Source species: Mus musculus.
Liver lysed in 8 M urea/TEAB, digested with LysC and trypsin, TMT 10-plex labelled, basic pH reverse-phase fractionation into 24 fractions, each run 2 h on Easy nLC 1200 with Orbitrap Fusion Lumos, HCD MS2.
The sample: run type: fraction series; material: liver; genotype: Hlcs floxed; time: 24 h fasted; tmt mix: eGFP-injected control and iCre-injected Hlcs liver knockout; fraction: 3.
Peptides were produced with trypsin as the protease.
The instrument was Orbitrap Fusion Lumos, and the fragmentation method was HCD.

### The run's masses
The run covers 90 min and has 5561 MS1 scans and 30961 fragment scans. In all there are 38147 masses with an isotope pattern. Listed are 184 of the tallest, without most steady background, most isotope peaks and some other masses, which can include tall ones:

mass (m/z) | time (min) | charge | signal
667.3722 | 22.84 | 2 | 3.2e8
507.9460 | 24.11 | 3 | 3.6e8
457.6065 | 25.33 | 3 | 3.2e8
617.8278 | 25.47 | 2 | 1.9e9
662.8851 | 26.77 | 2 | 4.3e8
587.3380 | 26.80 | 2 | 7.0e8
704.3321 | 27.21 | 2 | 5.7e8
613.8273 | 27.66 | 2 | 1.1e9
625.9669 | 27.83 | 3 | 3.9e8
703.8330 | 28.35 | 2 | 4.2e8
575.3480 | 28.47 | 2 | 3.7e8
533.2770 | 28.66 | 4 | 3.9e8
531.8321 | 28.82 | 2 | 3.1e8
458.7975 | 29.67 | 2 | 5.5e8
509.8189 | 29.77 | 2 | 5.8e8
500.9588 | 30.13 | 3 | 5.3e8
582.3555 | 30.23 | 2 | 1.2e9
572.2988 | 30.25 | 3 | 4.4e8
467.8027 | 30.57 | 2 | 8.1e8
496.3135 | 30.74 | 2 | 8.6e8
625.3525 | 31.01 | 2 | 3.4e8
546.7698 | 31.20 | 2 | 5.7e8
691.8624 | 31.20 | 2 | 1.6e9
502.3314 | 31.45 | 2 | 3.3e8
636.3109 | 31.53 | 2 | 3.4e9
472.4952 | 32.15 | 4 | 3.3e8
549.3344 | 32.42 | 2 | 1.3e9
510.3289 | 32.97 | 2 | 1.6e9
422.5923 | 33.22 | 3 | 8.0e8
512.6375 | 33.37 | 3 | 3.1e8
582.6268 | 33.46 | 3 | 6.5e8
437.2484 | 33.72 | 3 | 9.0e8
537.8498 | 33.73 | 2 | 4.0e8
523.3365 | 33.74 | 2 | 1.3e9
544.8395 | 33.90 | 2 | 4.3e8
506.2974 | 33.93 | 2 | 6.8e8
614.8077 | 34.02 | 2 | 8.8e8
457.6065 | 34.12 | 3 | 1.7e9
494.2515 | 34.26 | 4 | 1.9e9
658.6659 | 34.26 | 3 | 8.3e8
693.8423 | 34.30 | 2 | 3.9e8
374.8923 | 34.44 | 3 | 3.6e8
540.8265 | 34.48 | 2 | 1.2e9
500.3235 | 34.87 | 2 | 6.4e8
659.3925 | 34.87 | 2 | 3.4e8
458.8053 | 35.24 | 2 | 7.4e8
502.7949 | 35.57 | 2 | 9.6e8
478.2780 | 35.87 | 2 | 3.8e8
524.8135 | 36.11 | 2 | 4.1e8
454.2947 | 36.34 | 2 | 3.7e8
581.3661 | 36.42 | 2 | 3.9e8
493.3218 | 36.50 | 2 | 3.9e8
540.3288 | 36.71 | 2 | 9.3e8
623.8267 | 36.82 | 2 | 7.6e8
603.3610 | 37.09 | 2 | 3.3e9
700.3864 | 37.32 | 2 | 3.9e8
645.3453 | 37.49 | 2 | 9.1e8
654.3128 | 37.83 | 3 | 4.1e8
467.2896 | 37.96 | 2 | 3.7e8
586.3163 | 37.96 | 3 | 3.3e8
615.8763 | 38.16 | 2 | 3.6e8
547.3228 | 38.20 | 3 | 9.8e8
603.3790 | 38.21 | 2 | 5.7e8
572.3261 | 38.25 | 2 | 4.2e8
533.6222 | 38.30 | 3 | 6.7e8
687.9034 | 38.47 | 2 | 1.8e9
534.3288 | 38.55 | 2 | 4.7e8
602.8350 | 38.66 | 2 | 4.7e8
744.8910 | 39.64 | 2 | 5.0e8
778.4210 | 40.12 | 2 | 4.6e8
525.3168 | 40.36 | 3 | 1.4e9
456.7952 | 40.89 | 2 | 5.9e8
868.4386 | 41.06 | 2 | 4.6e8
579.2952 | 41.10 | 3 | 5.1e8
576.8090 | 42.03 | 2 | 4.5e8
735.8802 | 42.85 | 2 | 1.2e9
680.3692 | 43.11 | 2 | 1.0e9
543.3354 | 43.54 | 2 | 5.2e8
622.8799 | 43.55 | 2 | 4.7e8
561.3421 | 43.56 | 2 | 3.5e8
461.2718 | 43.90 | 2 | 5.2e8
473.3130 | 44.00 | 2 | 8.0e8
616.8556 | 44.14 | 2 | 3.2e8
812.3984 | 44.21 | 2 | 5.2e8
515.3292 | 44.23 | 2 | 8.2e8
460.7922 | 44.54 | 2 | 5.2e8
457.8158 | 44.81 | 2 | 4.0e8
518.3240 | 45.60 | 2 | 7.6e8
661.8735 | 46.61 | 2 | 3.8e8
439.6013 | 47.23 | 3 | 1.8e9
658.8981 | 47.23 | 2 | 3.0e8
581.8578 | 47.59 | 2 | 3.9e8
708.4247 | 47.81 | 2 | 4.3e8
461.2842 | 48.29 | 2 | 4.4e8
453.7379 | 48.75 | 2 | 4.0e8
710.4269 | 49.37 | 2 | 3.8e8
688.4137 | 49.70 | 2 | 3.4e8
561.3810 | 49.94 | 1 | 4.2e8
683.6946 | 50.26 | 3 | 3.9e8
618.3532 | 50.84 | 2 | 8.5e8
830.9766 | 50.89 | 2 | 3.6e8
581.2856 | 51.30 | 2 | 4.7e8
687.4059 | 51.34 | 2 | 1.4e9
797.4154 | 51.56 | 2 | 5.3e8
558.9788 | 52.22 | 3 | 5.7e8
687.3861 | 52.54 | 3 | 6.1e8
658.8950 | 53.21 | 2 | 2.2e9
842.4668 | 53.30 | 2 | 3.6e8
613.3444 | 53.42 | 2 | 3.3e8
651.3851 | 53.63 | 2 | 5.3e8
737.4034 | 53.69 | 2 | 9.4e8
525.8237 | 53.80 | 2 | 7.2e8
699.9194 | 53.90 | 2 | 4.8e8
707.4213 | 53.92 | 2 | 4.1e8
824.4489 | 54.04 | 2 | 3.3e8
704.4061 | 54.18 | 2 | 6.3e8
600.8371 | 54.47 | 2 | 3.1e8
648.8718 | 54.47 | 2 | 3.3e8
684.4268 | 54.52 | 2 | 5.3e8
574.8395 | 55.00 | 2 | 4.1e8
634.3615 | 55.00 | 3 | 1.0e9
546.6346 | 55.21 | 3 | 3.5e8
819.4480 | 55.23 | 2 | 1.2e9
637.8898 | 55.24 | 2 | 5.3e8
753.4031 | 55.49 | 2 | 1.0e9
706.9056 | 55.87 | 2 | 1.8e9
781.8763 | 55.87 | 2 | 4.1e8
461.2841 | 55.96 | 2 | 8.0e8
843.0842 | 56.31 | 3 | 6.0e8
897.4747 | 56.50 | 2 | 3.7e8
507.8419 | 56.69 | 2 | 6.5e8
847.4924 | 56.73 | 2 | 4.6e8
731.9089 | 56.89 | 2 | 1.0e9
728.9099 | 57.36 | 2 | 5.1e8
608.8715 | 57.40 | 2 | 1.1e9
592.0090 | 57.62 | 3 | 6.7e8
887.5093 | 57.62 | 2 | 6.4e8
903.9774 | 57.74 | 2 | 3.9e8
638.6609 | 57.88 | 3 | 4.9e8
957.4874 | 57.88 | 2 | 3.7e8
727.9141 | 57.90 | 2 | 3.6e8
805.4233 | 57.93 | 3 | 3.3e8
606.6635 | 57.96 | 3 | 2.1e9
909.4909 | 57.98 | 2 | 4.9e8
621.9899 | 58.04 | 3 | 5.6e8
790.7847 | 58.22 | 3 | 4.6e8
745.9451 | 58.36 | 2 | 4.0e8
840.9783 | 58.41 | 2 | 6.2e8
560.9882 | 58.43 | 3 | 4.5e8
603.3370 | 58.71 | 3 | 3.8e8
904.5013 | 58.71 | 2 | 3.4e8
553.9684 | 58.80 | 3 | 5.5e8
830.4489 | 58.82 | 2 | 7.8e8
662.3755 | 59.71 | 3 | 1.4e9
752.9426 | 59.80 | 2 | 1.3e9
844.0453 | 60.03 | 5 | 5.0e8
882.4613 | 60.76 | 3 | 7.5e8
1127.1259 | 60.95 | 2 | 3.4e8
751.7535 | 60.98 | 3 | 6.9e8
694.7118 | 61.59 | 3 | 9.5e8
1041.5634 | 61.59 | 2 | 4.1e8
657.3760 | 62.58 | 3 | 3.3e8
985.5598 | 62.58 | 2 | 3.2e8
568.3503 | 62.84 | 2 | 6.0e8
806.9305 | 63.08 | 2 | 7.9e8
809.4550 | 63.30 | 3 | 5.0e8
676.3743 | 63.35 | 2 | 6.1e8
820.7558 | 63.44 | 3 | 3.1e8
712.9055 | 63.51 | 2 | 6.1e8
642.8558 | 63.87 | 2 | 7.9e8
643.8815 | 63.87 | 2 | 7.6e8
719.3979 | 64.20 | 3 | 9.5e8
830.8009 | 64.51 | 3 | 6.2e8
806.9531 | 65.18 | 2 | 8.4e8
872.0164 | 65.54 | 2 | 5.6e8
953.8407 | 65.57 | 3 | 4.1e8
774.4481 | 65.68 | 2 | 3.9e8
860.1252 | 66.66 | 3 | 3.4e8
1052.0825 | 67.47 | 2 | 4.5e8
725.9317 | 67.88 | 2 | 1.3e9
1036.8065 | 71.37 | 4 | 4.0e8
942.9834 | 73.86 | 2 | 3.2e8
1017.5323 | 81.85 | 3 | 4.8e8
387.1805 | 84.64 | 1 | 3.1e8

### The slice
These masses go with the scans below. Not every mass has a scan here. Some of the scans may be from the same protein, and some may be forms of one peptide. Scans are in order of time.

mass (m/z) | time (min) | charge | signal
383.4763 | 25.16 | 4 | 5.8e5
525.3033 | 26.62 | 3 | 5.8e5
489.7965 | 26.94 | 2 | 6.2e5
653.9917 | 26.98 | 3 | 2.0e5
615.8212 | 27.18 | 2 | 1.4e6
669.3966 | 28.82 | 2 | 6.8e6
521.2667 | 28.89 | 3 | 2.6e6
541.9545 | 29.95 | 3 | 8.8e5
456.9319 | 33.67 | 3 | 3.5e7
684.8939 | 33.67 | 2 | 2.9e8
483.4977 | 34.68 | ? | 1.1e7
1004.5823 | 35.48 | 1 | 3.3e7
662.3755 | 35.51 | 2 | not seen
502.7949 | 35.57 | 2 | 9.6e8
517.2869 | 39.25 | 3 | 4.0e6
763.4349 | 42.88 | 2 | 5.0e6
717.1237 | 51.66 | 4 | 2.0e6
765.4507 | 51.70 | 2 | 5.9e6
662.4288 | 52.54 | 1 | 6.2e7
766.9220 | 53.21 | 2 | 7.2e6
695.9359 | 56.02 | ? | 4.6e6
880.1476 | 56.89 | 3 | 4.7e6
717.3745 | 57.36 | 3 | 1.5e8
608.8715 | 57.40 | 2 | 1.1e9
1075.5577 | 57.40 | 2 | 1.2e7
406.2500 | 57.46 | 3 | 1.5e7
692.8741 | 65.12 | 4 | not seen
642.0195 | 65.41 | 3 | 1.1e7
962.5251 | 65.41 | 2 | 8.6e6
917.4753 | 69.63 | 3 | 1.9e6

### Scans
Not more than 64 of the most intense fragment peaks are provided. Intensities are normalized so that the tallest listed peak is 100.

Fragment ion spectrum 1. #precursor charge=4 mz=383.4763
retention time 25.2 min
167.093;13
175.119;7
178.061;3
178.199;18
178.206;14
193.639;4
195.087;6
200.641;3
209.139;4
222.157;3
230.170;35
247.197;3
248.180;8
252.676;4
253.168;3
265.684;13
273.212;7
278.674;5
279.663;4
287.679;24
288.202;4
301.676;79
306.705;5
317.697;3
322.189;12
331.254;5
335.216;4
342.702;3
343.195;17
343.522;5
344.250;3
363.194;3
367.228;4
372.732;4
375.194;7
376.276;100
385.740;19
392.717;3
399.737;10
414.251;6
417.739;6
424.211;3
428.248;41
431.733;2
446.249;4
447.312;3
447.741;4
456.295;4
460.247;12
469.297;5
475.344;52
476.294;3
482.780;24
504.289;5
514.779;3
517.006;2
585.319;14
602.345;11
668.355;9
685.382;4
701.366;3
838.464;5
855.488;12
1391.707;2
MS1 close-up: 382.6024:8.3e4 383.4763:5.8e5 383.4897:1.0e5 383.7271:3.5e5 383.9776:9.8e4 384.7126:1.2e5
Identified fragments: [(376.28, "y1"), (475.34, "y2"), (306.71, "y3^2"), (335.22, "y4^2"), (193.64, "b1^2"), (602.35, "b3"), (301.68, "b3^2"), (375.19, "b4^2"), (431.73, "b5^2"), (460.25, "b6^2"), (585.32, "b3-NH3"), (685.38, "b4-CH4SO"), (855.49, "b6-CH4SO"), (167.09, "int(GH-CO)"), (195.09, "int(GH)"), (230.17, "cleaved tag")]
Putative peptide: (+229.16)-RTDM(+15.99)LGHVK(+229.16) (0.99)
Protein: tRNA (guanine(27)-N(2))-dimethyltransferase (Trmt1l, A2RSY6)

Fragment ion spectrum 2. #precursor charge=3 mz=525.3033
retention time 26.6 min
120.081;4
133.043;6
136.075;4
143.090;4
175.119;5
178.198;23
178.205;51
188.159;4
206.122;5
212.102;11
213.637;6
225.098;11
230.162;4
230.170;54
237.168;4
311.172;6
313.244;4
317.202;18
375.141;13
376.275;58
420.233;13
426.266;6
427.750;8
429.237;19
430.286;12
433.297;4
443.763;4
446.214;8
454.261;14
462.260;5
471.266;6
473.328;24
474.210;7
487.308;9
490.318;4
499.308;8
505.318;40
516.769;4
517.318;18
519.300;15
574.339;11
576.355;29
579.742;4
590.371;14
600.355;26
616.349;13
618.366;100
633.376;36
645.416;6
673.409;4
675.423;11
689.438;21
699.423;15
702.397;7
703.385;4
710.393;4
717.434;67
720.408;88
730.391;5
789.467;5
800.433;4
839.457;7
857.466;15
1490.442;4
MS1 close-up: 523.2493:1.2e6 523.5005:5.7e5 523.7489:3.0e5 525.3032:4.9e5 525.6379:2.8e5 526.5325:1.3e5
Identified fragments: [(376.28, "y1"), (505.32, "y2"), (633.38, "y3"), (720.41, "y4"), (857.47, "y5"), (429.24, "y5^2"), (317.20, "b1"), (430.29, "b2"), (517.32, "b3"), (618.37, "b4"), (717.43, "b5"), (427.75, "b6^2"), (471.27, "b7^2"), (487.31, "y2-H2O"), (616.35, "y3-NH3"), (702.40, "y4-H2O"), (703.39, "y4-NH3"), (839.46, "y5-H2O"), (420.23, "y5-H2O^2"), (499.31, "b3-H2O"), (600.36, "b4-H2O"), (699.42, "b5-H2O"), (462.26, "b7-H2O^2"), (590.37, "a4"), (689.44, "a5"), (519.30, "prec-H2O^3"), (225.10, "int(HS)"), (230.17, "cleaved tag")]
Putative peptide: (+229.16)-SLSTVHSQEK(+229.16) (0.99)
Protein: Peroxisomal ATPase PEX1 (Pex1, Q5BL07)

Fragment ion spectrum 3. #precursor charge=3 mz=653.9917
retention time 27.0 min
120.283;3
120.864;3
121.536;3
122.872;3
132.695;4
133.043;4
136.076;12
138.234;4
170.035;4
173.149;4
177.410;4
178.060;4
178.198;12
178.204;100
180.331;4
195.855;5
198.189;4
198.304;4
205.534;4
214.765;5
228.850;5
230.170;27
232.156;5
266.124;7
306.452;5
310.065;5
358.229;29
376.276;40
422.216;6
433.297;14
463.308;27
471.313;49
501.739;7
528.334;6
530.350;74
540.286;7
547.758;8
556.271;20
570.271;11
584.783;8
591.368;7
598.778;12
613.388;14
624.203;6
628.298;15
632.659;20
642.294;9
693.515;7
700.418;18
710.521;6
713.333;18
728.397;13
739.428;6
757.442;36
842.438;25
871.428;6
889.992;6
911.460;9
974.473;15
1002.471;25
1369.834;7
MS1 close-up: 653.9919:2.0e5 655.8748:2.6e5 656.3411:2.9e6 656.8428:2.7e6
Identified fragments: [(376.28, "y1"), (433.30, "y2"), (530.35, "y3"), (358.23, "b1"), (471.31, "b2"), (728.40, "b4"), (842.44, "b5"), (1002.47, "b6"), (570.27, "b7^2"), (598.78, "b8^2"), (642.29, "b9^2"), (613.39, "y4-CH4SO"), (700.42, "y5-CH4SO"), (757.44, "y6-CH4SO"), (974.47, "a6"), (632.66, "prec-CH4SO^3"), (133.04, "imm C(cam)"), (230.17, "cleaved tag")]
Putative peptide: (+229.16)-QLPC(+57.02)NC(+57.02)HGSM(+15.99)PGK(+229.16) (0.99)
Protein: tRNA (guanine(27)-N(2))-dimethyltransferase (Trmt1l, A2RSY6)

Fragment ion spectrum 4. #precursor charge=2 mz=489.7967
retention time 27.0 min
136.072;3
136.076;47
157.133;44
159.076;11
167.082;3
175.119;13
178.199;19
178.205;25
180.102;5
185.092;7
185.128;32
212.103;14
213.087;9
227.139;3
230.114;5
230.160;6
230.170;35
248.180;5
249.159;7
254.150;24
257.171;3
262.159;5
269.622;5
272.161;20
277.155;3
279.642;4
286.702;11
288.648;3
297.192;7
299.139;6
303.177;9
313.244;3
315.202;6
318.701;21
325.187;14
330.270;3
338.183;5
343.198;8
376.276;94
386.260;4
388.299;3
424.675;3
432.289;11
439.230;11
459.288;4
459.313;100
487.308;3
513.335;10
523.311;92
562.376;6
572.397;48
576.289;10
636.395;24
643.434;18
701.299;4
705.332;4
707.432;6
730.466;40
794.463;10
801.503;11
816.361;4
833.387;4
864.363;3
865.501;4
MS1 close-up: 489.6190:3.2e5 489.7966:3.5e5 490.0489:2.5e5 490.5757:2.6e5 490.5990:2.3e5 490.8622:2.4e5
Identified fragments: [(376.28, "y1"), (523.31, "y2"), (636.40, "y3"), (707.43, "y4"), (794.46, "y5"), (865.50, "y6"), (185.13, "b2"), (272.16, "b3"), (343.20, "b4"), (459.31, "y2-CH4SO"), (572.40, "y3-CH4SO"), (643.43, "y4-CH4SO"), (730.47, "y5-CH4SO"), (801.50, "y6-CH4SO"), (254.15, "b3-H2O"), (325.19, "b4-H2O"), (157.13, "a2"), (315.20, "a4"), (212.10, "int(ASA-H2O)"), (230.11, "int(ASA)"), (230.17, "cleaved tag")]
Putative peptide: IASAIM(+15.99)K(+229.16) (0.99)
Protein: Fumarate hydratase, mitochondrial (Fh, P97807)

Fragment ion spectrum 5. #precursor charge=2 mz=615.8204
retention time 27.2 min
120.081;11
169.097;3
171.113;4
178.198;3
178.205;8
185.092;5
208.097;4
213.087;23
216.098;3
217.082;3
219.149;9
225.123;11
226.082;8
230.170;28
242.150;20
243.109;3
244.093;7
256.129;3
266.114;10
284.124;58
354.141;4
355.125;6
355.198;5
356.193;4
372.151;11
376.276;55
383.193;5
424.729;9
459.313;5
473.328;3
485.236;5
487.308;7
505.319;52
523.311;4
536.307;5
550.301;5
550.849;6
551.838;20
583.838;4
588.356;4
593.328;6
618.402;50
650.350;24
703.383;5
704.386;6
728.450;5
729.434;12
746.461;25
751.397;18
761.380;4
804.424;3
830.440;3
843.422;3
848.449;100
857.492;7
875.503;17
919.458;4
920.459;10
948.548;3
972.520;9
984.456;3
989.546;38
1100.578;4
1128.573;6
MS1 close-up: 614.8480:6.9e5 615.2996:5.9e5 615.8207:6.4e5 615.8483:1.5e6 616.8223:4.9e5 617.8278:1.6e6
Identified fragments: [(376.28, "y1"), (536.31, "y2"), (593.33, "y3"), (650.35, "y4"), (751.40, "y5"), (848.45, "y6"), (424.73, "y6^2"), (213.09, "b2"), (284.12, "b3"), (383.19, "b4"), (830.44, "y6-H2O"), (266.11, "b3-H2O"), (185.09, "a2"), (256.13, "a3"), (355.20, "a4"), (216.10, "int(TGG)"), (230.17, "cleaved tag")]
Putative peptide: DPAVPTGGC(+57.02)K(+229.16) (0.99)
Protein: Aldehyde dehydrogenase family 16 member A1 (Aldh16a1, Q571I9)

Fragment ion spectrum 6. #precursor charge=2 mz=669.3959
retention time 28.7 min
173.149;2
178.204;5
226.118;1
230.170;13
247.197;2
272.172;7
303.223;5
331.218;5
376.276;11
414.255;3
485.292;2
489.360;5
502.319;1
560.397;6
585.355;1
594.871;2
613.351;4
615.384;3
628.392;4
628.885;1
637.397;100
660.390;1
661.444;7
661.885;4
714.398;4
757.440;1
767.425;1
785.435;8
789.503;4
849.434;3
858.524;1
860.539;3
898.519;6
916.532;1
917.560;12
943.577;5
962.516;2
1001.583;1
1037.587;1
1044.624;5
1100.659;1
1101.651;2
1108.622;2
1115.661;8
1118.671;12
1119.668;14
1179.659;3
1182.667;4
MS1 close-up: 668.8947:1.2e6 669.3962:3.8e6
Identified fragments: [(376.28, "y1"), (489.36, "y2"), (560.40, "y3"), (661.44, "y4"), (789.50, "y5"), (860.54, "y6"), (331.22, "b1"), (849.43, "b6"), (962.52, "b7"), (943.58, "y7-CH4SO"), (414.26, "b2-CH4SO"), (485.29, "b3-CH4SO"), (613.35, "b4-CH4SO"), (714.40, "b5-CH4SO"), (785.44, "b6-CH4SO"), (898.52, "b7-CH4SO"), (303.22, "a1"), (637.40, "prec-CH4SO^2"), (660.39, "prec-H2O^2"), (230.17, "cleaved tag")]
Putative peptide: (+229.16)-TM(+15.99)AQTAIK(+229.16) (0.99)
Protein: CUGBP Elav-like family member 1 (Celf1, P28659)

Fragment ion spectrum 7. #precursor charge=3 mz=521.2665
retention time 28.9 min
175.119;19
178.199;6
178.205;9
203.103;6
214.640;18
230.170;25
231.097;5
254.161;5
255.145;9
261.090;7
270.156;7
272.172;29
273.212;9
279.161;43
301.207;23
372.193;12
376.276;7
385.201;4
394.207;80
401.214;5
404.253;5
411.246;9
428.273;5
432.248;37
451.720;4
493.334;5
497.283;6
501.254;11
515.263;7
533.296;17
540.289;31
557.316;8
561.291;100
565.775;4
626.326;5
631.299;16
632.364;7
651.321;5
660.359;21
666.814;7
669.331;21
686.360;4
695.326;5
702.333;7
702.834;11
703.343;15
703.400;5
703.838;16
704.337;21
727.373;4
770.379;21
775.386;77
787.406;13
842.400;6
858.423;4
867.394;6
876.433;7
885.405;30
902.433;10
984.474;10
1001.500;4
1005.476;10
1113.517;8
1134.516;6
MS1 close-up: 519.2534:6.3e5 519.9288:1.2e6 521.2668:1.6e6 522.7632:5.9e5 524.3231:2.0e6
Identified fragments: [(175.12, "y1"), (272.17, "y2"), (428.27, "y3"), (214.64, "y3^2"), (557.32, "y4"), (279.16, "y4^2"), (686.36, "y5"), (787.41, "y6"), (394.21, "y6^2"), (902.43, "y7"), (451.72, "y7^2"), (1001.50, "y8"), (501.25, "y8^2"), (565.78, "y9^2"), (631.30, "y10^2"), (301.21, "b1"), (432.25, "b2"), (561.29, "b3"), (660.36, "b4"), (775.39, "b5"), (876.43, "b6"), (1005.48, "b7"), (1134.52, "b8"), (254.16, "y2-H2O"), (255.15, "y2-NH3"), (411.25, "y3-NH3"), (540.29, "y4-NH3"), (270.16, "y4-H2O^2"), (669.33, "y5-NH3"), (770.38, "y6-NH3"), (385.20, "y6-H2O^2"), (885.41, "y7-NH3"), (984.47, "y8-NH3"), (1113.52, "y9-NH3"), (858.42, "b6-H2O"), (273.21, "a1"), (404.25, "a2"), (533.30, "a3"), (632.36, "a4"), (515.26, "prec-H2O^3"), (203.10, "int(TE-CO)"), (231.10, "int(TE)"), (261.09, "int(ME)"), (230.17, "cleaved tag")]
Putative peptide: (+229.16)-AMEVDTEERPR (0.99)
Protein: Nucleolar protein 16 (Nop16, Q9CPT5)

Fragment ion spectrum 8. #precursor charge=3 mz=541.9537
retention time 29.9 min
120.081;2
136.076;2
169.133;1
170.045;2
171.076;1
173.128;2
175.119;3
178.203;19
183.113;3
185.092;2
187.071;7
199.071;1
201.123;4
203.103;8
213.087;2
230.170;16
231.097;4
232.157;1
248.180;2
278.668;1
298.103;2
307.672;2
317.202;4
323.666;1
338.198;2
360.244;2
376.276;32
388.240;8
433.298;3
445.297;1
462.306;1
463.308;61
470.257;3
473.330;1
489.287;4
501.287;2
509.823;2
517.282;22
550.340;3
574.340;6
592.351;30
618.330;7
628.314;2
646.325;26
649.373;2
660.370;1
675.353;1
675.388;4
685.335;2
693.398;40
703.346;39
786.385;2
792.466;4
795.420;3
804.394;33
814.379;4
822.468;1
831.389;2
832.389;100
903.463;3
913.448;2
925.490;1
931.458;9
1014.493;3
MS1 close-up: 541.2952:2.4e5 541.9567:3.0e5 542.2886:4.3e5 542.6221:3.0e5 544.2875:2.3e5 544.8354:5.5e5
Identified fragments: [(376.28, "y1"), (463.31, "y2"), (232.16, "y2^2"), (592.35, "y3"), (693.40, "y4"), (792.47, "y5"), (317.20, "b1"), (388.24, "b2"), (517.28, "b3"), (646.33, "b4"), (703.35, "b5"), (832.39, "b6"), (931.46, "b7"), (445.30, "y2-H2O"), (574.34, "y3-H2O"), (675.39, "y4-H2O"), (338.20, "y4-H2O^2"), (628.31, "b4-H2O"), (685.34, "b5-H2O"), (814.38, "b6-H2O"), (913.45, "b7-H2O"), (1014.49, "b8-H2O"), (360.24, "a2"), (489.29, "a3"), (618.33, "a4"), (675.35, "a5"), (804.39, "a6"), (903.46, "a7"), (173.13, "int(VT-CO)"), (183.11, "int(VT-H2O)"), (187.07, "int(EG)"), (201.12, "int(VT)"), (203.10, "int(TE-CO)"), (213.09, "int(TE-H2O)"), (231.10, "int(TE)"), (230.17, "cleaved tag")]
Putative peptide: (+229.16)-SAEEGEVTESK(+229.16) (0.99)
Protein: 182 kDa tankyrase-1-binding protein (Tnks1bp1, P58871)

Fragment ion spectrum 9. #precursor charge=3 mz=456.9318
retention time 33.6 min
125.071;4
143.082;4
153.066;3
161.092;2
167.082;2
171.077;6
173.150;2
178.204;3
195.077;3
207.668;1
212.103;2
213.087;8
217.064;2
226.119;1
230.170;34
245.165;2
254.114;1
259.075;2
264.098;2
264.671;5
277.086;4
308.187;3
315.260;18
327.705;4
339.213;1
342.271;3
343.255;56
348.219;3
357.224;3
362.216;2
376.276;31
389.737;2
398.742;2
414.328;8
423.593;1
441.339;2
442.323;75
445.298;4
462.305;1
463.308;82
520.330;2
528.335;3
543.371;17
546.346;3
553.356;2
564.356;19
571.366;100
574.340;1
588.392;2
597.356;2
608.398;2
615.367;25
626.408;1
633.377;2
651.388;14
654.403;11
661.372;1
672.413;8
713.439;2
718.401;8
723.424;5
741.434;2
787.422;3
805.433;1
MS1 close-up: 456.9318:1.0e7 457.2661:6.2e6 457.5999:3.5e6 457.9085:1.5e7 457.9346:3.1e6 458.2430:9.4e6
Identified fragments: [(376.28, "y1"), (463.31, "y2"), (564.36, "y3"), (651.39, "y4"), (343.26, "b1"), (442.32, "b2"), (571.37, "b3"), (718.40, "b4"), (805.43, "b5"), (445.30, "y2-H2O"), (546.35, "y3-H2O"), (633.38, "y4-H2O"), (553.36, "b3-H2O"), (654.40, "b4-CH4SO"), (741.43, "b5-CH4SO"), (787.42, "b5-H2O"), (315.26, "a1"), (414.33, "a2"), (543.37, "a3"), (259.08, "int(EM(+15.99)-H2O)"), (277.09, "int(EM(+15.99))"), (230.17, "cleaved tag")]
Putative peptide: (+229.16)-IVEM(+15.99)STSK(+229.16) (0.99)
Protein: Eukaryotic translation initiation factor 5A-1 (Eif5a, P63242) (or a close relative)

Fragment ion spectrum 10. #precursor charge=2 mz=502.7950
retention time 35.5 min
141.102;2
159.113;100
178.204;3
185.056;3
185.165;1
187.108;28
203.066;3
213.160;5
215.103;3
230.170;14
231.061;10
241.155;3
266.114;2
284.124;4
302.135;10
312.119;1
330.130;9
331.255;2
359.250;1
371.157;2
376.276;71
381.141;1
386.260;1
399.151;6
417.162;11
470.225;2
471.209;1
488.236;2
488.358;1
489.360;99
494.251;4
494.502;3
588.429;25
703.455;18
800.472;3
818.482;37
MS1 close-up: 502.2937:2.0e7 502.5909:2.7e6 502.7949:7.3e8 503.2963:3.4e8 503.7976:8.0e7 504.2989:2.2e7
Identified fragments: [(376.28, "y1"), (489.36, "y2"), (588.43, "y3"), (703.46, "y4"), (818.48, "y5"), (187.11, "b2"), (302.14, "b3"), (417.16, "b4"), (359.25, "y1-NH3"), (800.47, "y5-H2O"), (284.12, "b3-H2O"), (399.15, "b4-H2O"), (159.11, "a2"), (185.17, "int(VI-CO)"), (203.07, "int(DD-CO)"), (213.16, "int(VI)"), (215.10, "int(VD)"), (231.06, "int(DD)"), (330.13, "int(VDD)"), (230.17, "cleaved tag")]
Putative peptide: SVDDVIK(+229.16) (0.98)
Protein: Aldehyde dehydrogenase 1A1 (Aldh1a1, P24549)

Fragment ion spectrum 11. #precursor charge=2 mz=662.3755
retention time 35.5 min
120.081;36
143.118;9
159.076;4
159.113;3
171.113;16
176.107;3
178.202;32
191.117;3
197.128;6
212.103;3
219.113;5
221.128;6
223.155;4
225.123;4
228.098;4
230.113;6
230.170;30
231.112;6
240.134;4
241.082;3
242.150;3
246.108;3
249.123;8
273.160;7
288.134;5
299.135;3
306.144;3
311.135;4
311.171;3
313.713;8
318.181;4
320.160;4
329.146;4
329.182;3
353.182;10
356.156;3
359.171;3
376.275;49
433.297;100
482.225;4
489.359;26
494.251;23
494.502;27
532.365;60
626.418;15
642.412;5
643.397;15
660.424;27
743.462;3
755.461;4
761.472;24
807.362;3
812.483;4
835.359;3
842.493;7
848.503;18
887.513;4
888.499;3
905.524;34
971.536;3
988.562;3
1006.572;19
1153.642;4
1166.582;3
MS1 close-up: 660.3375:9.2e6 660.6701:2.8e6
Identified fragments: [(376.28, "y1"), (433.30, "y2"), (532.37, "y3"), (660.42, "y4"), (761.47, "y5"), (848.50, "y6"), (905.52, "y7"), (1006.57, "y8"), (1153.64, "y9"), (171.11, "b2"), (318.18, "b3"), (642.41, "y4-H2O"), (643.40, "y4-NH3"), (743.46, "y5-H2O"), (887.51, "y7-H2O"), (888.50, "y7-NH3"), (988.56, "y8-H2O"), (143.12, "a2"), (159.08, "int(TG)"), (191.12, "int(AF-CO)"), (212.10, "int(TQ-H2O)"), (219.11, "int(AF)"), (221.13, "int(FT-CO)"), (228.10, "int(TGS-H2O)"), (230.11, "int(TQ)"), (231.11, "int(FT-H2O)"), (246.11, "int(TGS)"), (249.12, "int(FT)"), (288.13, "int(FTG-H2O)"), (306.14, "int(FTG)"), (311.17, "int(TQV-H2O)"), (320.16, "int(AFT)"), (329.18, "int(TQV)"), (120.08, "imm F"), (230.17, "cleaved tag")]
Putative peptide: VAFTGSTQVGK(+229.16) (0.99)
Protein: Aldehyde dehydrogenase 1A1 (Aldh1a1, P24549)

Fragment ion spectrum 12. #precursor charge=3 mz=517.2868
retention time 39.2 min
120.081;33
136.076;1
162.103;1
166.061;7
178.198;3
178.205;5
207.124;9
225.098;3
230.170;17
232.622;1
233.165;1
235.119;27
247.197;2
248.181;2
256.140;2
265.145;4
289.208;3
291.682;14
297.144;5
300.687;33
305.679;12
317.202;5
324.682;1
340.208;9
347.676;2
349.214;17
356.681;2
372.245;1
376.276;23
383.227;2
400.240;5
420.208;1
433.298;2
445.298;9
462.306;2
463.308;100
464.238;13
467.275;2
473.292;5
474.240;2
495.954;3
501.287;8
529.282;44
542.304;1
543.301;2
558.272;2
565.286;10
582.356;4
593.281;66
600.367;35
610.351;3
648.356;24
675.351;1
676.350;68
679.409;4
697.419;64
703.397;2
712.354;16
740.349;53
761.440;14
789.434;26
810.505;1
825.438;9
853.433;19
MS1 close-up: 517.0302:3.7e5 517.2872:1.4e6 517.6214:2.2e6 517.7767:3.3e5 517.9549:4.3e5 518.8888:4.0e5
Identified fragments: [(376.28, "y1"), (463.31, "y2"), (600.37, "y3"), (300.69, "y3^2"), (697.42, "y4"), (349.21, "y4^2"), (810.51, "y5"), (317.20, "b1"), (464.24, "b2"), (593.28, "b3"), (740.35, "b4"), (853.43, "b5"), (445.30, "y2-H2O"), (582.36, "y3-H2O"), (291.68, "y3-H2O^2"), (679.41, "y4-H2O"), (340.21, "y4-H2O^2"), (400.24, "b2-CH4SO"), (529.28, "b3-CH4SO"), (676.35, "b4-CH4SO"), (789.43, "b5-CH4SO"), (289.21, "a1"), (565.29, "a3"), (712.35, "a4"), (825.44, "a5"), (495.95, "prec-CH4SO^3"), (207.12, "int(PH-CO)"), (225.10, "int(HS)"), (235.12, "int(PH)"), (120.08, "imm F"), (230.17, "cleaved tag")]
Putative peptide: (+229.16)-SM(+15.99)EFIPHSK(+229.16) (0.99)
Protein: Translational activator of cytochrome c oxidase 1 (Taco1, Q8K0Z7)

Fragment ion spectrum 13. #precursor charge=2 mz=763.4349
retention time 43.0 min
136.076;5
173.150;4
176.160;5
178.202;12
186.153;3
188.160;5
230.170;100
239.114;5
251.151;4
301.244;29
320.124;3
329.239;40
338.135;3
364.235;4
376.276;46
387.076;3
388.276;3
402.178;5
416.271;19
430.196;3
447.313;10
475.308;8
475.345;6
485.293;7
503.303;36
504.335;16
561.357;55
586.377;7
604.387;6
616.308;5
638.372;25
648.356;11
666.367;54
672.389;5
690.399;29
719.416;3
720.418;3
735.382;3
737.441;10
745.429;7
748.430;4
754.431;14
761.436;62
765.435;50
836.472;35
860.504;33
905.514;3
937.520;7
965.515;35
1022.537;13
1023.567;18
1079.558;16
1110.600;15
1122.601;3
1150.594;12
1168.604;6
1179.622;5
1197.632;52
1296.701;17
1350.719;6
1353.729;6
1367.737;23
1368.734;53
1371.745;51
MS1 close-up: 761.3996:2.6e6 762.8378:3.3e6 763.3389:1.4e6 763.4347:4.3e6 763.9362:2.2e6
Identified fragments: [(376.28, "y1"), (447.31, "y2"), (504.34, "y3"), (561.36, "y4"), (690.40, "y5"), (761.44, "y6"), (860.50, "y7"), (1023.57, "y8"), (1110.60, "y9"), (1197.63, "y10"), (329.24, "b1"), (416.27, "b2"), (503.30, "b3"), (666.37, "b4"), (765.44, "b5"), (836.47, "b6"), (965.52, "b7"), (1022.54, "b8"), (1079.56, "b9"), (1150.59, "b10"), (672.39, "y5-H2O"), (1179.62, "y10-H2O"), (485.29, "b3-H2O"), (648.36, "b4-H2O"), (301.24, "a1"), (388.28, "a2"), (475.31, "a3"), (638.37, "a4"), (737.44, "a5"), (937.52, "a7"), (1122.60, "a10"), (754.43, "prec-H2O^2"), (320.12, "int(SSY-H2O)"), (338.14, "int(SSY)"), (136.08, "imm Y"), (230.17, "cleaved tag")]
Putative peptide: (+229.16)-VSSYVAEGGAK(+229.16) (0.99)
Protein: Aldehyde dehydrogenase family 16 member A1 (Aldh16a1, Q571I9)

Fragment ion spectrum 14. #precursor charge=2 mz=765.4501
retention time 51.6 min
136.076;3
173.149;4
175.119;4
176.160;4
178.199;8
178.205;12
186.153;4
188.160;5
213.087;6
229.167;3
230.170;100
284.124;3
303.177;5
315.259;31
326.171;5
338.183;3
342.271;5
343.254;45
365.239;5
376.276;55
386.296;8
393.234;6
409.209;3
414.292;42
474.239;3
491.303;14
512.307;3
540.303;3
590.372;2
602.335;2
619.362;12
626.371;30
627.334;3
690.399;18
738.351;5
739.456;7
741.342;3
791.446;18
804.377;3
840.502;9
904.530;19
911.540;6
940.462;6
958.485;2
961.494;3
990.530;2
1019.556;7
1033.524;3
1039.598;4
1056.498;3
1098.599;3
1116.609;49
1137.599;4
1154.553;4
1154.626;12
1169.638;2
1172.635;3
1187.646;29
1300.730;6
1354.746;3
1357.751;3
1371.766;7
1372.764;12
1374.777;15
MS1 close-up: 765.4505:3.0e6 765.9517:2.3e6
Identified fragments: [(376.28, "y1"), (491.30, "y2"), (619.36, "y3"), (690.40, "y4"), (791.45, "y5"), (904.53, "y6"), (1019.56, "y7"), (1116.61, "y8"), (1187.65, "y9"), (343.25, "b1"), (414.29, "b2"), (626.37, "b4"), (739.46, "b5"), (840.50, "b6"), (911.54, "b7"), (1039.60, "b8"), (1154.63, "b9"), (602.34, "y3-NH3"), (1098.60, "y8-H2O"), (1169.64, "y9-H2O"), (1137.60, "b9-NH3"), (315.26, "a1"), (386.30, "a2"), (213.09, "int(PD)"), (284.12, "int(APD)"), (326.17, "int(PDL)"), (230.17, "cleaved tag")]
Putative peptide: (+229.16)-IAPDLTAQDK(+229.16) (0.99)
Protein: Dihydroorotate dehydrogenase (quinone), mitochondrial (Dhodh, O35435)

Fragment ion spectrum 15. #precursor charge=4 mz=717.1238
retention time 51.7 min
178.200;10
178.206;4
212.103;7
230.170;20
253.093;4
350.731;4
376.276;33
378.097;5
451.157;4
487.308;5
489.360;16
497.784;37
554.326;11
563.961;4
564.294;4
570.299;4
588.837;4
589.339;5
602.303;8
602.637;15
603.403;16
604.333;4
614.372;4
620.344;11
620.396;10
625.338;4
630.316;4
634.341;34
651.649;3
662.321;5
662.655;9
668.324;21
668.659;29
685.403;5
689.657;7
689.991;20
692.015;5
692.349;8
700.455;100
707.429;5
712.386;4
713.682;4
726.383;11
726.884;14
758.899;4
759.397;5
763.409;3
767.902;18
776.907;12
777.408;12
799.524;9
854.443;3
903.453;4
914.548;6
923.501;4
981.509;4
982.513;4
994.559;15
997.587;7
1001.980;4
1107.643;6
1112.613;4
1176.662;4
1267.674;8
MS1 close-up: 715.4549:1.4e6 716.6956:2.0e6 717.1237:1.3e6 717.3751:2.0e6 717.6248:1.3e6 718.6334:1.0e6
Identified fragments: [(376.28, "y1"), (489.36, "y2"), (603.40, "y3"), (700.46, "y4"), (350.73, "y4^2"), (799.52, "y5"), (914.55, "y6"), (994.56, "b4"), (497.78, "b4^2"), (1107.64, "b5"), (554.33, "b5^2"), (1267.67, "b6"), (634.34, "b6^2"), (726.38, "b8^2"), (776.91, "b9^2"), (563.96, "b10^3"), (602.30, "b11^3"), (689.66, "b13^3"), (997.59, "y7-CH4SO"), (1112.61, "y8-CH4SO"), (625.34, "b6-H2O^2"), (767.90, "b9-H2O^2"), (212.10, "int(PN)"), (253.09, "int(HN(+0.98))"), (378.10, "int(N(+0.98)M(+15.99)D)"), (230.17, "cleaved tag"), (564.29, "b10^3 M+1"), (602.64, "b11^3 M+1"), (726.88, "b8^2 M+1"), (777.41, "b9^2 M+1")]
Putative peptide: (+229.16)-K(+229.16)YEDIC(+57.02)PSTHN(+0.98)M(+15.99)DVPNIK(+229.16) (0.90)
Protein: Eukaryotic translation initiation factor 5A-1 (Eif5a, P63242) (or a close relative)

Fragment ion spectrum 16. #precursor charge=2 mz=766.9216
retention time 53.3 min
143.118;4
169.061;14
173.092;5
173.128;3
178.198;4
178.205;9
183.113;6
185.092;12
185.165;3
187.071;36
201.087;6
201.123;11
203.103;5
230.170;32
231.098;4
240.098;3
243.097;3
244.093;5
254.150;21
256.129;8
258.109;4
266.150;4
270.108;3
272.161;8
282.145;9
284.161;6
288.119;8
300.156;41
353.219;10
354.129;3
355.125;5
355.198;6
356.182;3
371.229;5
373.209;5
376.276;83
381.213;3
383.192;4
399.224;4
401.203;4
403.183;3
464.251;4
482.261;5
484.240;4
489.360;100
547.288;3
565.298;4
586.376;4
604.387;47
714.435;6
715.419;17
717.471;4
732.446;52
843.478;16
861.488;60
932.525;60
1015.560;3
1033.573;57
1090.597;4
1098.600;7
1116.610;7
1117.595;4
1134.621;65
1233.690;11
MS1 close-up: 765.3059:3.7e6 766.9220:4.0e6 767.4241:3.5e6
Identified fragments: [(376.28, "y1"), (489.36, "y2"), (604.39, "y3"), (732.45, "y4"), (861.49, "y5"), (932.53, "y6"), (1033.57, "y7"), (1134.62, "y8"), (1233.69, "y9"), (187.07, "b2"), (300.16, "b3"), (399.22, "b4"), (586.38, "y3-H2O"), (714.44, "y4-H2O"), (715.42, "y4-NH3"), (843.48, "y5-H2O"), (1015.56, "y7-H2O"), (1116.61, "y8-H2O"), (1117.60, "y8-NH3"), (169.06, "b2-H2O"), (282.15, "b3-H2O"), (381.21, "b4-H2O"), (482.26, "b5-H2O"), (272.16, "a3"), (371.23, "a4"), (173.09, "int(TA)"), (173.13, "int(VT-CO)"), (183.11, "int(VT-H2O)"), (185.09, "int(TT-H2O)"), (201.09, "int(AE)"), (201.12, "int(VT)"), (203.10, "int(TT)"), (240.10, "int(EQ-H2O)"), (244.09, "int(QD)"), (258.11, "int(EQ)"), (373.21, "int(VTTA)"), (403.18, "int(TTAE)"), (230.17, "cleaved tag")]
Putative peptide: EGIVTTAEQDIK(+229.16) (0.99)
Protein: Heat shock protein 75 kDa, mitochondrial (Trap1, Q9CQN1)

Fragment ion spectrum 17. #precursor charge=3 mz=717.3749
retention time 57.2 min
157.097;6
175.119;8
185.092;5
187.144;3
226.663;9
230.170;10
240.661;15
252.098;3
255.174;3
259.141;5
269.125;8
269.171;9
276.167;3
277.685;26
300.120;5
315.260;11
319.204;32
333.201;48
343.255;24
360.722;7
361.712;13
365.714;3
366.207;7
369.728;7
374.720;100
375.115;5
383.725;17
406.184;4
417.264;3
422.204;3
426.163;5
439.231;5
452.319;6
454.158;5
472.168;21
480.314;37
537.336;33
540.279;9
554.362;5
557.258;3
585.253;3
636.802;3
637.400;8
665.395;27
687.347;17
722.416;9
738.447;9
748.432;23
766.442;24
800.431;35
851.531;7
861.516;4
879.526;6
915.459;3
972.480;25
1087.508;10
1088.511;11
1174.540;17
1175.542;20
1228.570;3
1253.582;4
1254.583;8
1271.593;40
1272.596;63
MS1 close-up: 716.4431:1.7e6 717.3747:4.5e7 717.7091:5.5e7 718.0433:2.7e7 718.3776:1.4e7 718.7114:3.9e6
Identified fragments: [(175.12, "y1"), (276.17, "y2"), (439.23, "y3"), (540.28, "y4"), (687.35, "y5"), (800.43, "y6"), (915.46, "y7"), (972.48, "y8"), (1087.51, "y9"), (1174.54, "y10"), (1271.59, "y11"), (343.26, "b1"), (480.31, "b2"), (240.66, "b2^2"), (537.34, "b3"), (269.17, "b3^2"), (665.40, "b4"), (333.20, "b4^2"), (766.44, "b5"), (383.73, "b5^2"), (879.53, "b6"), (259.14, "y2-NH3"), (422.20, "y3-NH3"), (1253.58, "y11-H2O"), (748.43, "b5-H2O"), (374.72, "b5-H2O^2"), (861.52, "b6-H2O"), (315.26, "a1"), (452.32, "a2"), (637.40, "a4"), (738.45, "a5"), (851.53, "a6"), (157.10, "int(PS-CO)"), (185.09, "int(PS)"), (300.12, "int(PSD)"), (375.12, "int(SDGD)"), (472.17, "int(PSDGD)"), (585.25, "int(PSDGDI)"), (230.17, "cleaved tag"), (1088.51, "y9 M+1"), (1175.54, "y10 M+1")]
Putative peptide: (+229.16)-IHGQTIPSDGDIFTYTR (0.99)
Protein: Aldehyde dehydrogenase 1A1 (Aldh1a1, P24549)

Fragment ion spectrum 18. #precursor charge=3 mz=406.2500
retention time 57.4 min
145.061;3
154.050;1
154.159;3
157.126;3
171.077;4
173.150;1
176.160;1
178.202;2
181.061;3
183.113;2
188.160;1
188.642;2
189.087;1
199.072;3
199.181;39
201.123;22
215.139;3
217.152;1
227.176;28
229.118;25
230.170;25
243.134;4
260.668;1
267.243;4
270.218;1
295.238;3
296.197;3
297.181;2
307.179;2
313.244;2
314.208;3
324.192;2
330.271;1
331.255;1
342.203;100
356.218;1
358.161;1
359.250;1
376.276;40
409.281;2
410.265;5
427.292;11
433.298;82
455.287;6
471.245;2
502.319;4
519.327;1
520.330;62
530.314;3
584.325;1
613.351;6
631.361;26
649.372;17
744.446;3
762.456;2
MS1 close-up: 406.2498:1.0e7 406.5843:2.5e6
Identified fragments: [(376.28, "y1"), (188.64, "y1^2"), (433.30, "y2"), (217.15, "y2^2"), (520.33, "y3"), (260.67, "y3^2"), (649.37, "y4"), (762.46, "y5"), (227.18, "b2"), (342.20, "b3"), (455.29, "b4"), (359.25, "y1-NH3"), (502.32, "y3-H2O"), (631.36, "y4-H2O"), (744.45, "y5-H2O"), (324.19, "b3-H2O"), (199.18, "a2"), (314.21, "a3"), (427.29, "a4"), (145.06, "int(SG)"), (201.12, "int(LD-CO)"), (215.14, "int(IE-CO)"), (229.12, "int(LD)"), (243.13, "int(IE)"), (356.22, "int(LIE)"), (471.25, "int(DLIE)"), (230.17, "cleaved tag")]
Putative peptide: ILDLIESGK(+229.16) (0.99)
Protein: Aldehyde dehydrogenase 1A1 (Aldh1a1, P24549)

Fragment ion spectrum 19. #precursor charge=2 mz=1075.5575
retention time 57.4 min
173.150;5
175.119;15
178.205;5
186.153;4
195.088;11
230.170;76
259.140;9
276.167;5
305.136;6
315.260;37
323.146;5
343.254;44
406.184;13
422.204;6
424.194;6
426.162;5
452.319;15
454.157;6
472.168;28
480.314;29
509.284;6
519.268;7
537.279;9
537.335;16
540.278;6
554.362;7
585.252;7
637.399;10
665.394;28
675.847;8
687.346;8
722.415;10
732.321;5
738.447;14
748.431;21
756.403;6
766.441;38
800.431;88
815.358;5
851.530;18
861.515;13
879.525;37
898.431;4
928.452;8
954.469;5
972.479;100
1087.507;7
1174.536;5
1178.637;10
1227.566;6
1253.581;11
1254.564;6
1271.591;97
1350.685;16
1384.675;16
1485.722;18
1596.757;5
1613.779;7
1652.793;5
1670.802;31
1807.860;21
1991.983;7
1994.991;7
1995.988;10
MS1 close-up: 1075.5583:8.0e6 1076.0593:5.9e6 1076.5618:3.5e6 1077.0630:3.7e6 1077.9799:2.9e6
Same neutral mass as scan 17, in a different charge state and at about the same time. Recurring here: that scan's y2, y4, y5, y6, y8, y9, y10 and y11.
Identified fragments: [(175.12, "y1"), (276.17, "y2"), (540.28, "y4"), (687.35, "y5"), (800.43, "y6"), (972.48, "y8"), (1087.51, "y9"), (1174.54, "y10"), (1271.59, "y11"), (1384.68, "y12"), (1485.72, "y13"), (1613.78, "y14"), (1670.80, "y15"), (1807.86, "y16"), (343.25, "b1"), (480.31, "b2"), (537.34, "b3"), (665.39, "b4"), (766.44, "b5"), (879.53, "b6"), (1178.64, "b9"), (1350.69, "b11"), (675.85, "b11^2"), (259.14, "y2-NH3"), (422.20, "y3-NH3"), (898.43, "y7-NH3"), (954.47, "y8-H2O"), (1253.58, "y11-H2O"), (1254.56, "y11-NH3"), (1596.76, "y14-NH3"), (1652.79, "y15-H2O"), (748.43, "b5-H2O"), (861.52, "b6-H2O"), (315.26, "a1"), (452.32, "a2"), (637.40, "a4"), (738.45, "a5"), (851.53, "a6"), (195.09, "int(HG)"), (323.15, "int(HGQ)"), (424.19, "int(HGQT)"), (472.17, "int(PSDGD)"), (585.25, "int(PSDGDI)"), (230.17, "cleaved tag")]
Putative peptide: (+229.16)-IHGQTIPSDGDIFTYTR (0.99)
Protein: Aldehyde dehydrogenase 1A1 (Aldh1a1, P24549)

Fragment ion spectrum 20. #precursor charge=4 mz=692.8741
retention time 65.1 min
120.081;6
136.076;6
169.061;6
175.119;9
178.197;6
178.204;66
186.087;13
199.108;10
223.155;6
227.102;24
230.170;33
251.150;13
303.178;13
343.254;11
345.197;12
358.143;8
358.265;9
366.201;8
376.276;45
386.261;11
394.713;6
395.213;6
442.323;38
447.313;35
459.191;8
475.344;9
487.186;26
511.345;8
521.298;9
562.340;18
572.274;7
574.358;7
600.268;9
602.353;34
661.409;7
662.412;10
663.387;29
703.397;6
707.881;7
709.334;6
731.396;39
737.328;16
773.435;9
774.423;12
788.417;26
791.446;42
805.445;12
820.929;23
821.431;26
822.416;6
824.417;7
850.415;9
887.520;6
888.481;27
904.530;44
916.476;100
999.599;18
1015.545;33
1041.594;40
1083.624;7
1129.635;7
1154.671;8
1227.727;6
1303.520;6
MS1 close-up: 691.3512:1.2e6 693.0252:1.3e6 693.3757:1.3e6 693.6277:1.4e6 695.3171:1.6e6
Identified fragments: [(376.28, "y1"), (447.31, "y2"), (562.34, "y3"), (663.39, "y4"), (791.45, "y5"), (904.53, "y6"), (1041.59, "y7"), (521.30, "y7^2"), (1154.67, "y8"), (707.88, "y10^2"), (820.93, "y12^2"), (343.25, "b1"), (442.32, "b2"), (602.35, "b3"), (731.40, "b4"), (788.42, "b5"), (916.48, "b6"), (1015.55, "b7"), (358.27, "y1-H2O"), (773.44, "y5-H2O"), (774.42, "y5-NH3"), (574.36, "a3"), (703.40, "a4"), (888.48, "a6"), (186.09, "int(GQ)"), (199.11, "int(PE-CO)"), (223.16, "int(IH-CO)"), (227.10, "int(PE)"), (251.15, "int(IH)"), (358.14, "int(PEM)"), (487.19, "int(PEME)"), (600.27, "int(PEMEI)"), (737.33, "int(PEMEIH)"), (230.17, "cleaved tag"), (821.43, "y12^2 M+1")]
Putative peptide: (+229.16)-LVC(+57.02)EGQVLPEMEIHLQTDAK(+229.16) (0.99)
Protein: Heat shock protein 75 kDa, mitochondrial (Trap1, Q9CQN1)

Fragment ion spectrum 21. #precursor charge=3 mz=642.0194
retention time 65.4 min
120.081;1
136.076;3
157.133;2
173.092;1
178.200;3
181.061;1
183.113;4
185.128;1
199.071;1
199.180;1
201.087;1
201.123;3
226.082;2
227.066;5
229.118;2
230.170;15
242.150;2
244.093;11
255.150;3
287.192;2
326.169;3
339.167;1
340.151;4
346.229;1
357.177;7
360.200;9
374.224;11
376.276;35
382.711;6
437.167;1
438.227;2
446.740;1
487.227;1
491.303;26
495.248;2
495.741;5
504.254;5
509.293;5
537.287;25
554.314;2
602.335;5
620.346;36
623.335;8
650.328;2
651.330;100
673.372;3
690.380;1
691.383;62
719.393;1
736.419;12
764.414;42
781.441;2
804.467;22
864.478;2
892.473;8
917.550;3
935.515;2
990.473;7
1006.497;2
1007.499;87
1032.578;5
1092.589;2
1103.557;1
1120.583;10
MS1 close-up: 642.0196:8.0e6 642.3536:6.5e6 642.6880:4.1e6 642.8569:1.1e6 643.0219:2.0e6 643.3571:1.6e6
Identified fragments: [(376.28, "y1"), (491.30, "y2"), (620.35, "y3"), (691.38, "y4"), (804.47, "y5"), (917.55, "y6"), (1032.58, "y7"), (287.19, "b1"), (374.22, "b2"), (537.29, "b3"), (651.33, "b4"), (764.41, "b5"), (892.47, "b6"), (1007.50, "b7"), (1120.58, "b8"), (602.34, "y3-H2O"), (673.37, "y4-H2O"), (990.47, "b7-NH3"), (1103.56, "b8-NH3"), (346.23, "a2"), (509.29, "a3"), (623.34, "a4"), (736.42, "a5"), (864.48, "a6"), (1092.59, "a8"), (157.13, "int(LA-CO)"), (173.09, "int(AE-CO)"), (185.13, "int(LA)"), (201.09, "int(AE)"), (201.12, "int(DL-CO)"), (229.12, "int(DL)"), (242.15, "int(LQ)"), (244.09, "int(QD)"), (357.18, "int(LQD)"), (136.08, "imm Y"), (230.17, "cleaved tag")]
Putative peptide: (+229.16)-GSYNLQDLLAEDK(+229.16) (0.99)
Protein: Angiotensinogen (Agt, P11859)

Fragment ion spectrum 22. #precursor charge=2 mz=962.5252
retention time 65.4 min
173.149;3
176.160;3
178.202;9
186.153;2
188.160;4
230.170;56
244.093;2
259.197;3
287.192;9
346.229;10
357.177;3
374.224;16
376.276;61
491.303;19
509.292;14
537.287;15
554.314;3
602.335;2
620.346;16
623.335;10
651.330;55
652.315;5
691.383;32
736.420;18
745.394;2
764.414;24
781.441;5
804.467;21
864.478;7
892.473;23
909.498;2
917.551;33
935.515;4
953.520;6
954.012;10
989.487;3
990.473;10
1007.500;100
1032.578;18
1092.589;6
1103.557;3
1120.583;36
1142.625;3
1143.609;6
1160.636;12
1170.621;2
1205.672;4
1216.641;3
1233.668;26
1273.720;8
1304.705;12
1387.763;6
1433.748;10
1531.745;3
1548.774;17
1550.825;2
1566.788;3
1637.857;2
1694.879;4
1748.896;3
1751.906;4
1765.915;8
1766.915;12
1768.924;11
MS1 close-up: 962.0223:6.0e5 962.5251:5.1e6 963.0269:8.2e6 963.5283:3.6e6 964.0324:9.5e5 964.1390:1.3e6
Same neutral mass as scan 21, at another charge and at about the same time. Shared peaks include that scan's b8, y1, y2, y3, y4, y5, y6 and y7.
Identified fragments: [(376.28, "y1"), (491.30, "y2"), (620.35, "y3"), (691.38, "y4"), (804.47, "y5"), (917.55, "y6"), (1032.58, "y7"), (1160.64, "y8"), (1273.72, "y9"), (1387.76, "y10"), (1550.83, "y11"), (1637.86, "y12"), (287.19, "b1"), (374.22, "b2"), (537.29, "b3"), (651.33, "b4"), (764.41, "b5"), (892.47, "b6"), (1007.50, "b7"), (1120.58, "b8"), (1233.67, "b9"), (1304.71, "b10"), (1433.75, "b11"), (1548.77, "b12"), (602.34, "y3-H2O"), (1142.63, "y8-H2O"), (1143.61, "y8-NH3"), (989.49, "b7-H2O"), (990.47, "b7-NH3"), (1103.56, "b8-NH3"), (1216.64, "b9-NH3"), (1531.75, "b12-NH3"), (259.20, "a1"), (346.23, "a2"), (509.29, "a3"), (623.34, "a4"), (736.42, "a5"), (864.48, "a6"), (1092.59, "a8"), (1205.67, "a9"), (953.52, "prec-H2O^2"), (954.01, "prec-NH3^2"), (244.09, "int(QD)"), (357.18, "int(LQD)"), (230.17, "cleaved tag")]
Putative peptide: (+229.16)-GSYNLQDLLAEDK(+229.16) (0.99)
Protein: Angiotensinogen (Agt, P11859)

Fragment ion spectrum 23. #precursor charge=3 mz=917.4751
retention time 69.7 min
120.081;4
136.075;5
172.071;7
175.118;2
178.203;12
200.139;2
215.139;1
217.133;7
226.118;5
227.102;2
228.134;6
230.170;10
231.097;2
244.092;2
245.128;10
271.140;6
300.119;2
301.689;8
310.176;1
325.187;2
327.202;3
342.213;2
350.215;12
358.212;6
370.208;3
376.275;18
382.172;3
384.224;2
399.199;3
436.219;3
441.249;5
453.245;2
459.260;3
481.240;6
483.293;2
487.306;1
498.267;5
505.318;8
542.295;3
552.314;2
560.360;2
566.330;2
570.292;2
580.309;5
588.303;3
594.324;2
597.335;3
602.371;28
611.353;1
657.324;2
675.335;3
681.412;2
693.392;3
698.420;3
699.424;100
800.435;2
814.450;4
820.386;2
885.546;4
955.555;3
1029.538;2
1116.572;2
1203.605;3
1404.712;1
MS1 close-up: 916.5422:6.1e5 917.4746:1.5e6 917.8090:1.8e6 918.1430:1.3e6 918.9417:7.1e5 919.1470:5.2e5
Identified fragments: [(376.28, "y1"), (505.32, "y2"), (602.37, "y3"), (301.69, "y3^2"), (699.42, "y4"), (350.22, "y4^2"), (814.45, "y5"), (1029.54, "y7"), (1116.57, "y8"), (1203.61, "y9"), (172.07, "b2"), (271.14, "b3"), (399.20, "b4"), (498.27, "b5"), (597.34, "b6"), (487.31, "y2-H2O"), (681.41, "y4-H2O"), (382.17, "b4-NH3"), (481.24, "b5-NH3"), (580.31, "b6-NH3"), (693.39, "b7-NH3"), (200.14, "int(VQ-CO)"), (215.14, "int(LT)"), (217.13, "int(PF-CO)"), (227.10, "int(PE)"), (228.13, "int(VQ)"), (231.10, "int(TE)"), (244.09, "int(QD)"), (245.13, "int(PF)"), (327.20, "int(VQV)"), (358.21, "int(IPF)"), (459.26, "int(PFLT)"), (588.30, "int(PFLTE)"), (675.34, "int(PFLTES)"), (120.08, "imm F"), (136.08, "imm Y"), (230.17, "cleaved tag")]
Putative peptide: GNVQVVIPFLTESYSSSQDPPEK(+229.16) (0.99)
Protein: Ubiquitin-like modifier-activating enzyme 1 (Uba1, Q02053)

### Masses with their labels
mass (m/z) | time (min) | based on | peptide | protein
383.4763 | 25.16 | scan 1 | (+229.16)-RTDM(+15.99)LGHVK(+229.16) | Trmt1l
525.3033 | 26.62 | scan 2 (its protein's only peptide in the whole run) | (+229.16)-SLSTVHSQEK(+229.16) | Pex1 (rests on one peptide)
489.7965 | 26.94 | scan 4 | IASAIM(+15.99)K(+229.16) | Fh
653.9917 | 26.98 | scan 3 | (+229.16)-QLPC(+57.02)NC(+57.02)HGSM(+15.99)PGK(+229.16) | Trmt1l
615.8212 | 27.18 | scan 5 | DPAVPTGGC(+57.02)K(+229.16) | Aldh16a1
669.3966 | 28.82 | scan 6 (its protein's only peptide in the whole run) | (+229.16)-TM(+15.99)AQTAIK(+229.16) | Celf1 (rests on one peptide)
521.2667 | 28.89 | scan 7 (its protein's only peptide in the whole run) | (+229.16)-AMEVDTEERPR | Nop16 (rests on one peptide)
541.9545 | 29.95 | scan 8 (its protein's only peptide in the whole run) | (+229.16)-SAEEGEVTESK(+229.16) | Tnks1bp1 (rests on one peptide)
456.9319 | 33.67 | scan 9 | (+229.16)-IVEM(+15.99)STSK(+229.16) | Eif5a (or a close relative)
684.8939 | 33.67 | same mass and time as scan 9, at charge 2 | (+229.16)-IVEM(+15.99)STSK(+229.16) | Eif5a (or a close relative)
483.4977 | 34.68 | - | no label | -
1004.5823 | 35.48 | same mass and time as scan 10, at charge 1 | SVDDVIK(+229.16) | Aldh1a1
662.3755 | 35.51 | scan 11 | VAFTGSTQVGK(+229.16) | Aldh1a1
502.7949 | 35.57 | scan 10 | SVDDVIK(+229.16) | Aldh1a1
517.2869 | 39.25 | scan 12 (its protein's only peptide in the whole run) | (+229.16)-SM(+15.99)EFIPHSK(+229.16) | Taco1 (rests on one peptide)
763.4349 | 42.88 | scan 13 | (+229.16)-VSSYVAEGGAK(+229.16) | Aldh16a1
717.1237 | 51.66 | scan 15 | (+229.16)-K(+229.16)YEDIC(+57.02)PSTHN(+0.98)M(+15.99)DVPNIK(+229.16) | Eif5a (or a close relative)
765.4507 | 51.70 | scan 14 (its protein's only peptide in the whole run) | (+229.16)-IAPDLTAQDK(+229.16) | Dhodh (rests on one peptide)
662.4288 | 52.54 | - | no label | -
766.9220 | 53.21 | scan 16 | EGIVTTAEQDIK(+229.16) | Trap1
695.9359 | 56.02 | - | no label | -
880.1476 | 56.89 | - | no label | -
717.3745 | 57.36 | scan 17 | (+229.16)-IHGQTIPSDGDIFTYTR | Aldh1a1
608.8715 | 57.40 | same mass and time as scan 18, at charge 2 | ILDLIESGK(+229.16) | Aldh1a1
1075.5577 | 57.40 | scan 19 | (+229.16)-IHGQTIPSDGDIFTYTR | Aldh1a1
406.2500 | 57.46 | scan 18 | ILDLIESGK(+229.16) | Aldh1a1
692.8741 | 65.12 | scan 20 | (+229.16)-LVC(+57.02)EGQVLPEMEIHLQTDAK(+229.16) | Trap1
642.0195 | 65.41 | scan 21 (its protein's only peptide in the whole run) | (+229.16)-GSYNLQDLLAEDK(+229.16) | Agt (rests on one peptide)
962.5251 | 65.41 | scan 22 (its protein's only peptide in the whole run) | (+229.16)-GSYNLQDLLAEDK(+229.16) | Agt (rests on one peptide)
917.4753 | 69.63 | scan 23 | GNVQVVIPFLTESYSSSQDPPEK(+229.16) | Uba1

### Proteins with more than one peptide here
- Scans 1 and 3: 2 peptides of tRNA (guanine(27)-N(2))-dimethyltransferase (Trmt1l, A2RSY6). These scans cover residues 193-201 and 505-517 of its 728 residues.
- Scans 5 and 13: 2 peptides of Aldehyde dehydrogenase family 16 member A1 (Aldh16a1, Q571I9). These scans cover residues 459-468 and 554-564 of its 802 residues.
- Scans 9 and 15: 2 peptides of Eukaryotic translation initiation factor 5A-1 (Eif5a, P63242). These scans cover residues 40-47 and 68-85 of its 154 residues. Each could also come from a close relative.
- Scans 10, 11, 17, 18 and 19: 4 peptides of Aldehyde dehydrogenase 1A1 (Aldh1a1, P24549). These scans cover residues 140-156, 242-252, 354-362 and 413-419 of its 501 residues.
- Scans 16 and 20: 2 peptides of Heat shock protein 75 kDa, mitochondrial (Trap1, Q9CQN1). These scans cover residues 133-152 and 452-463 of its 706 residues.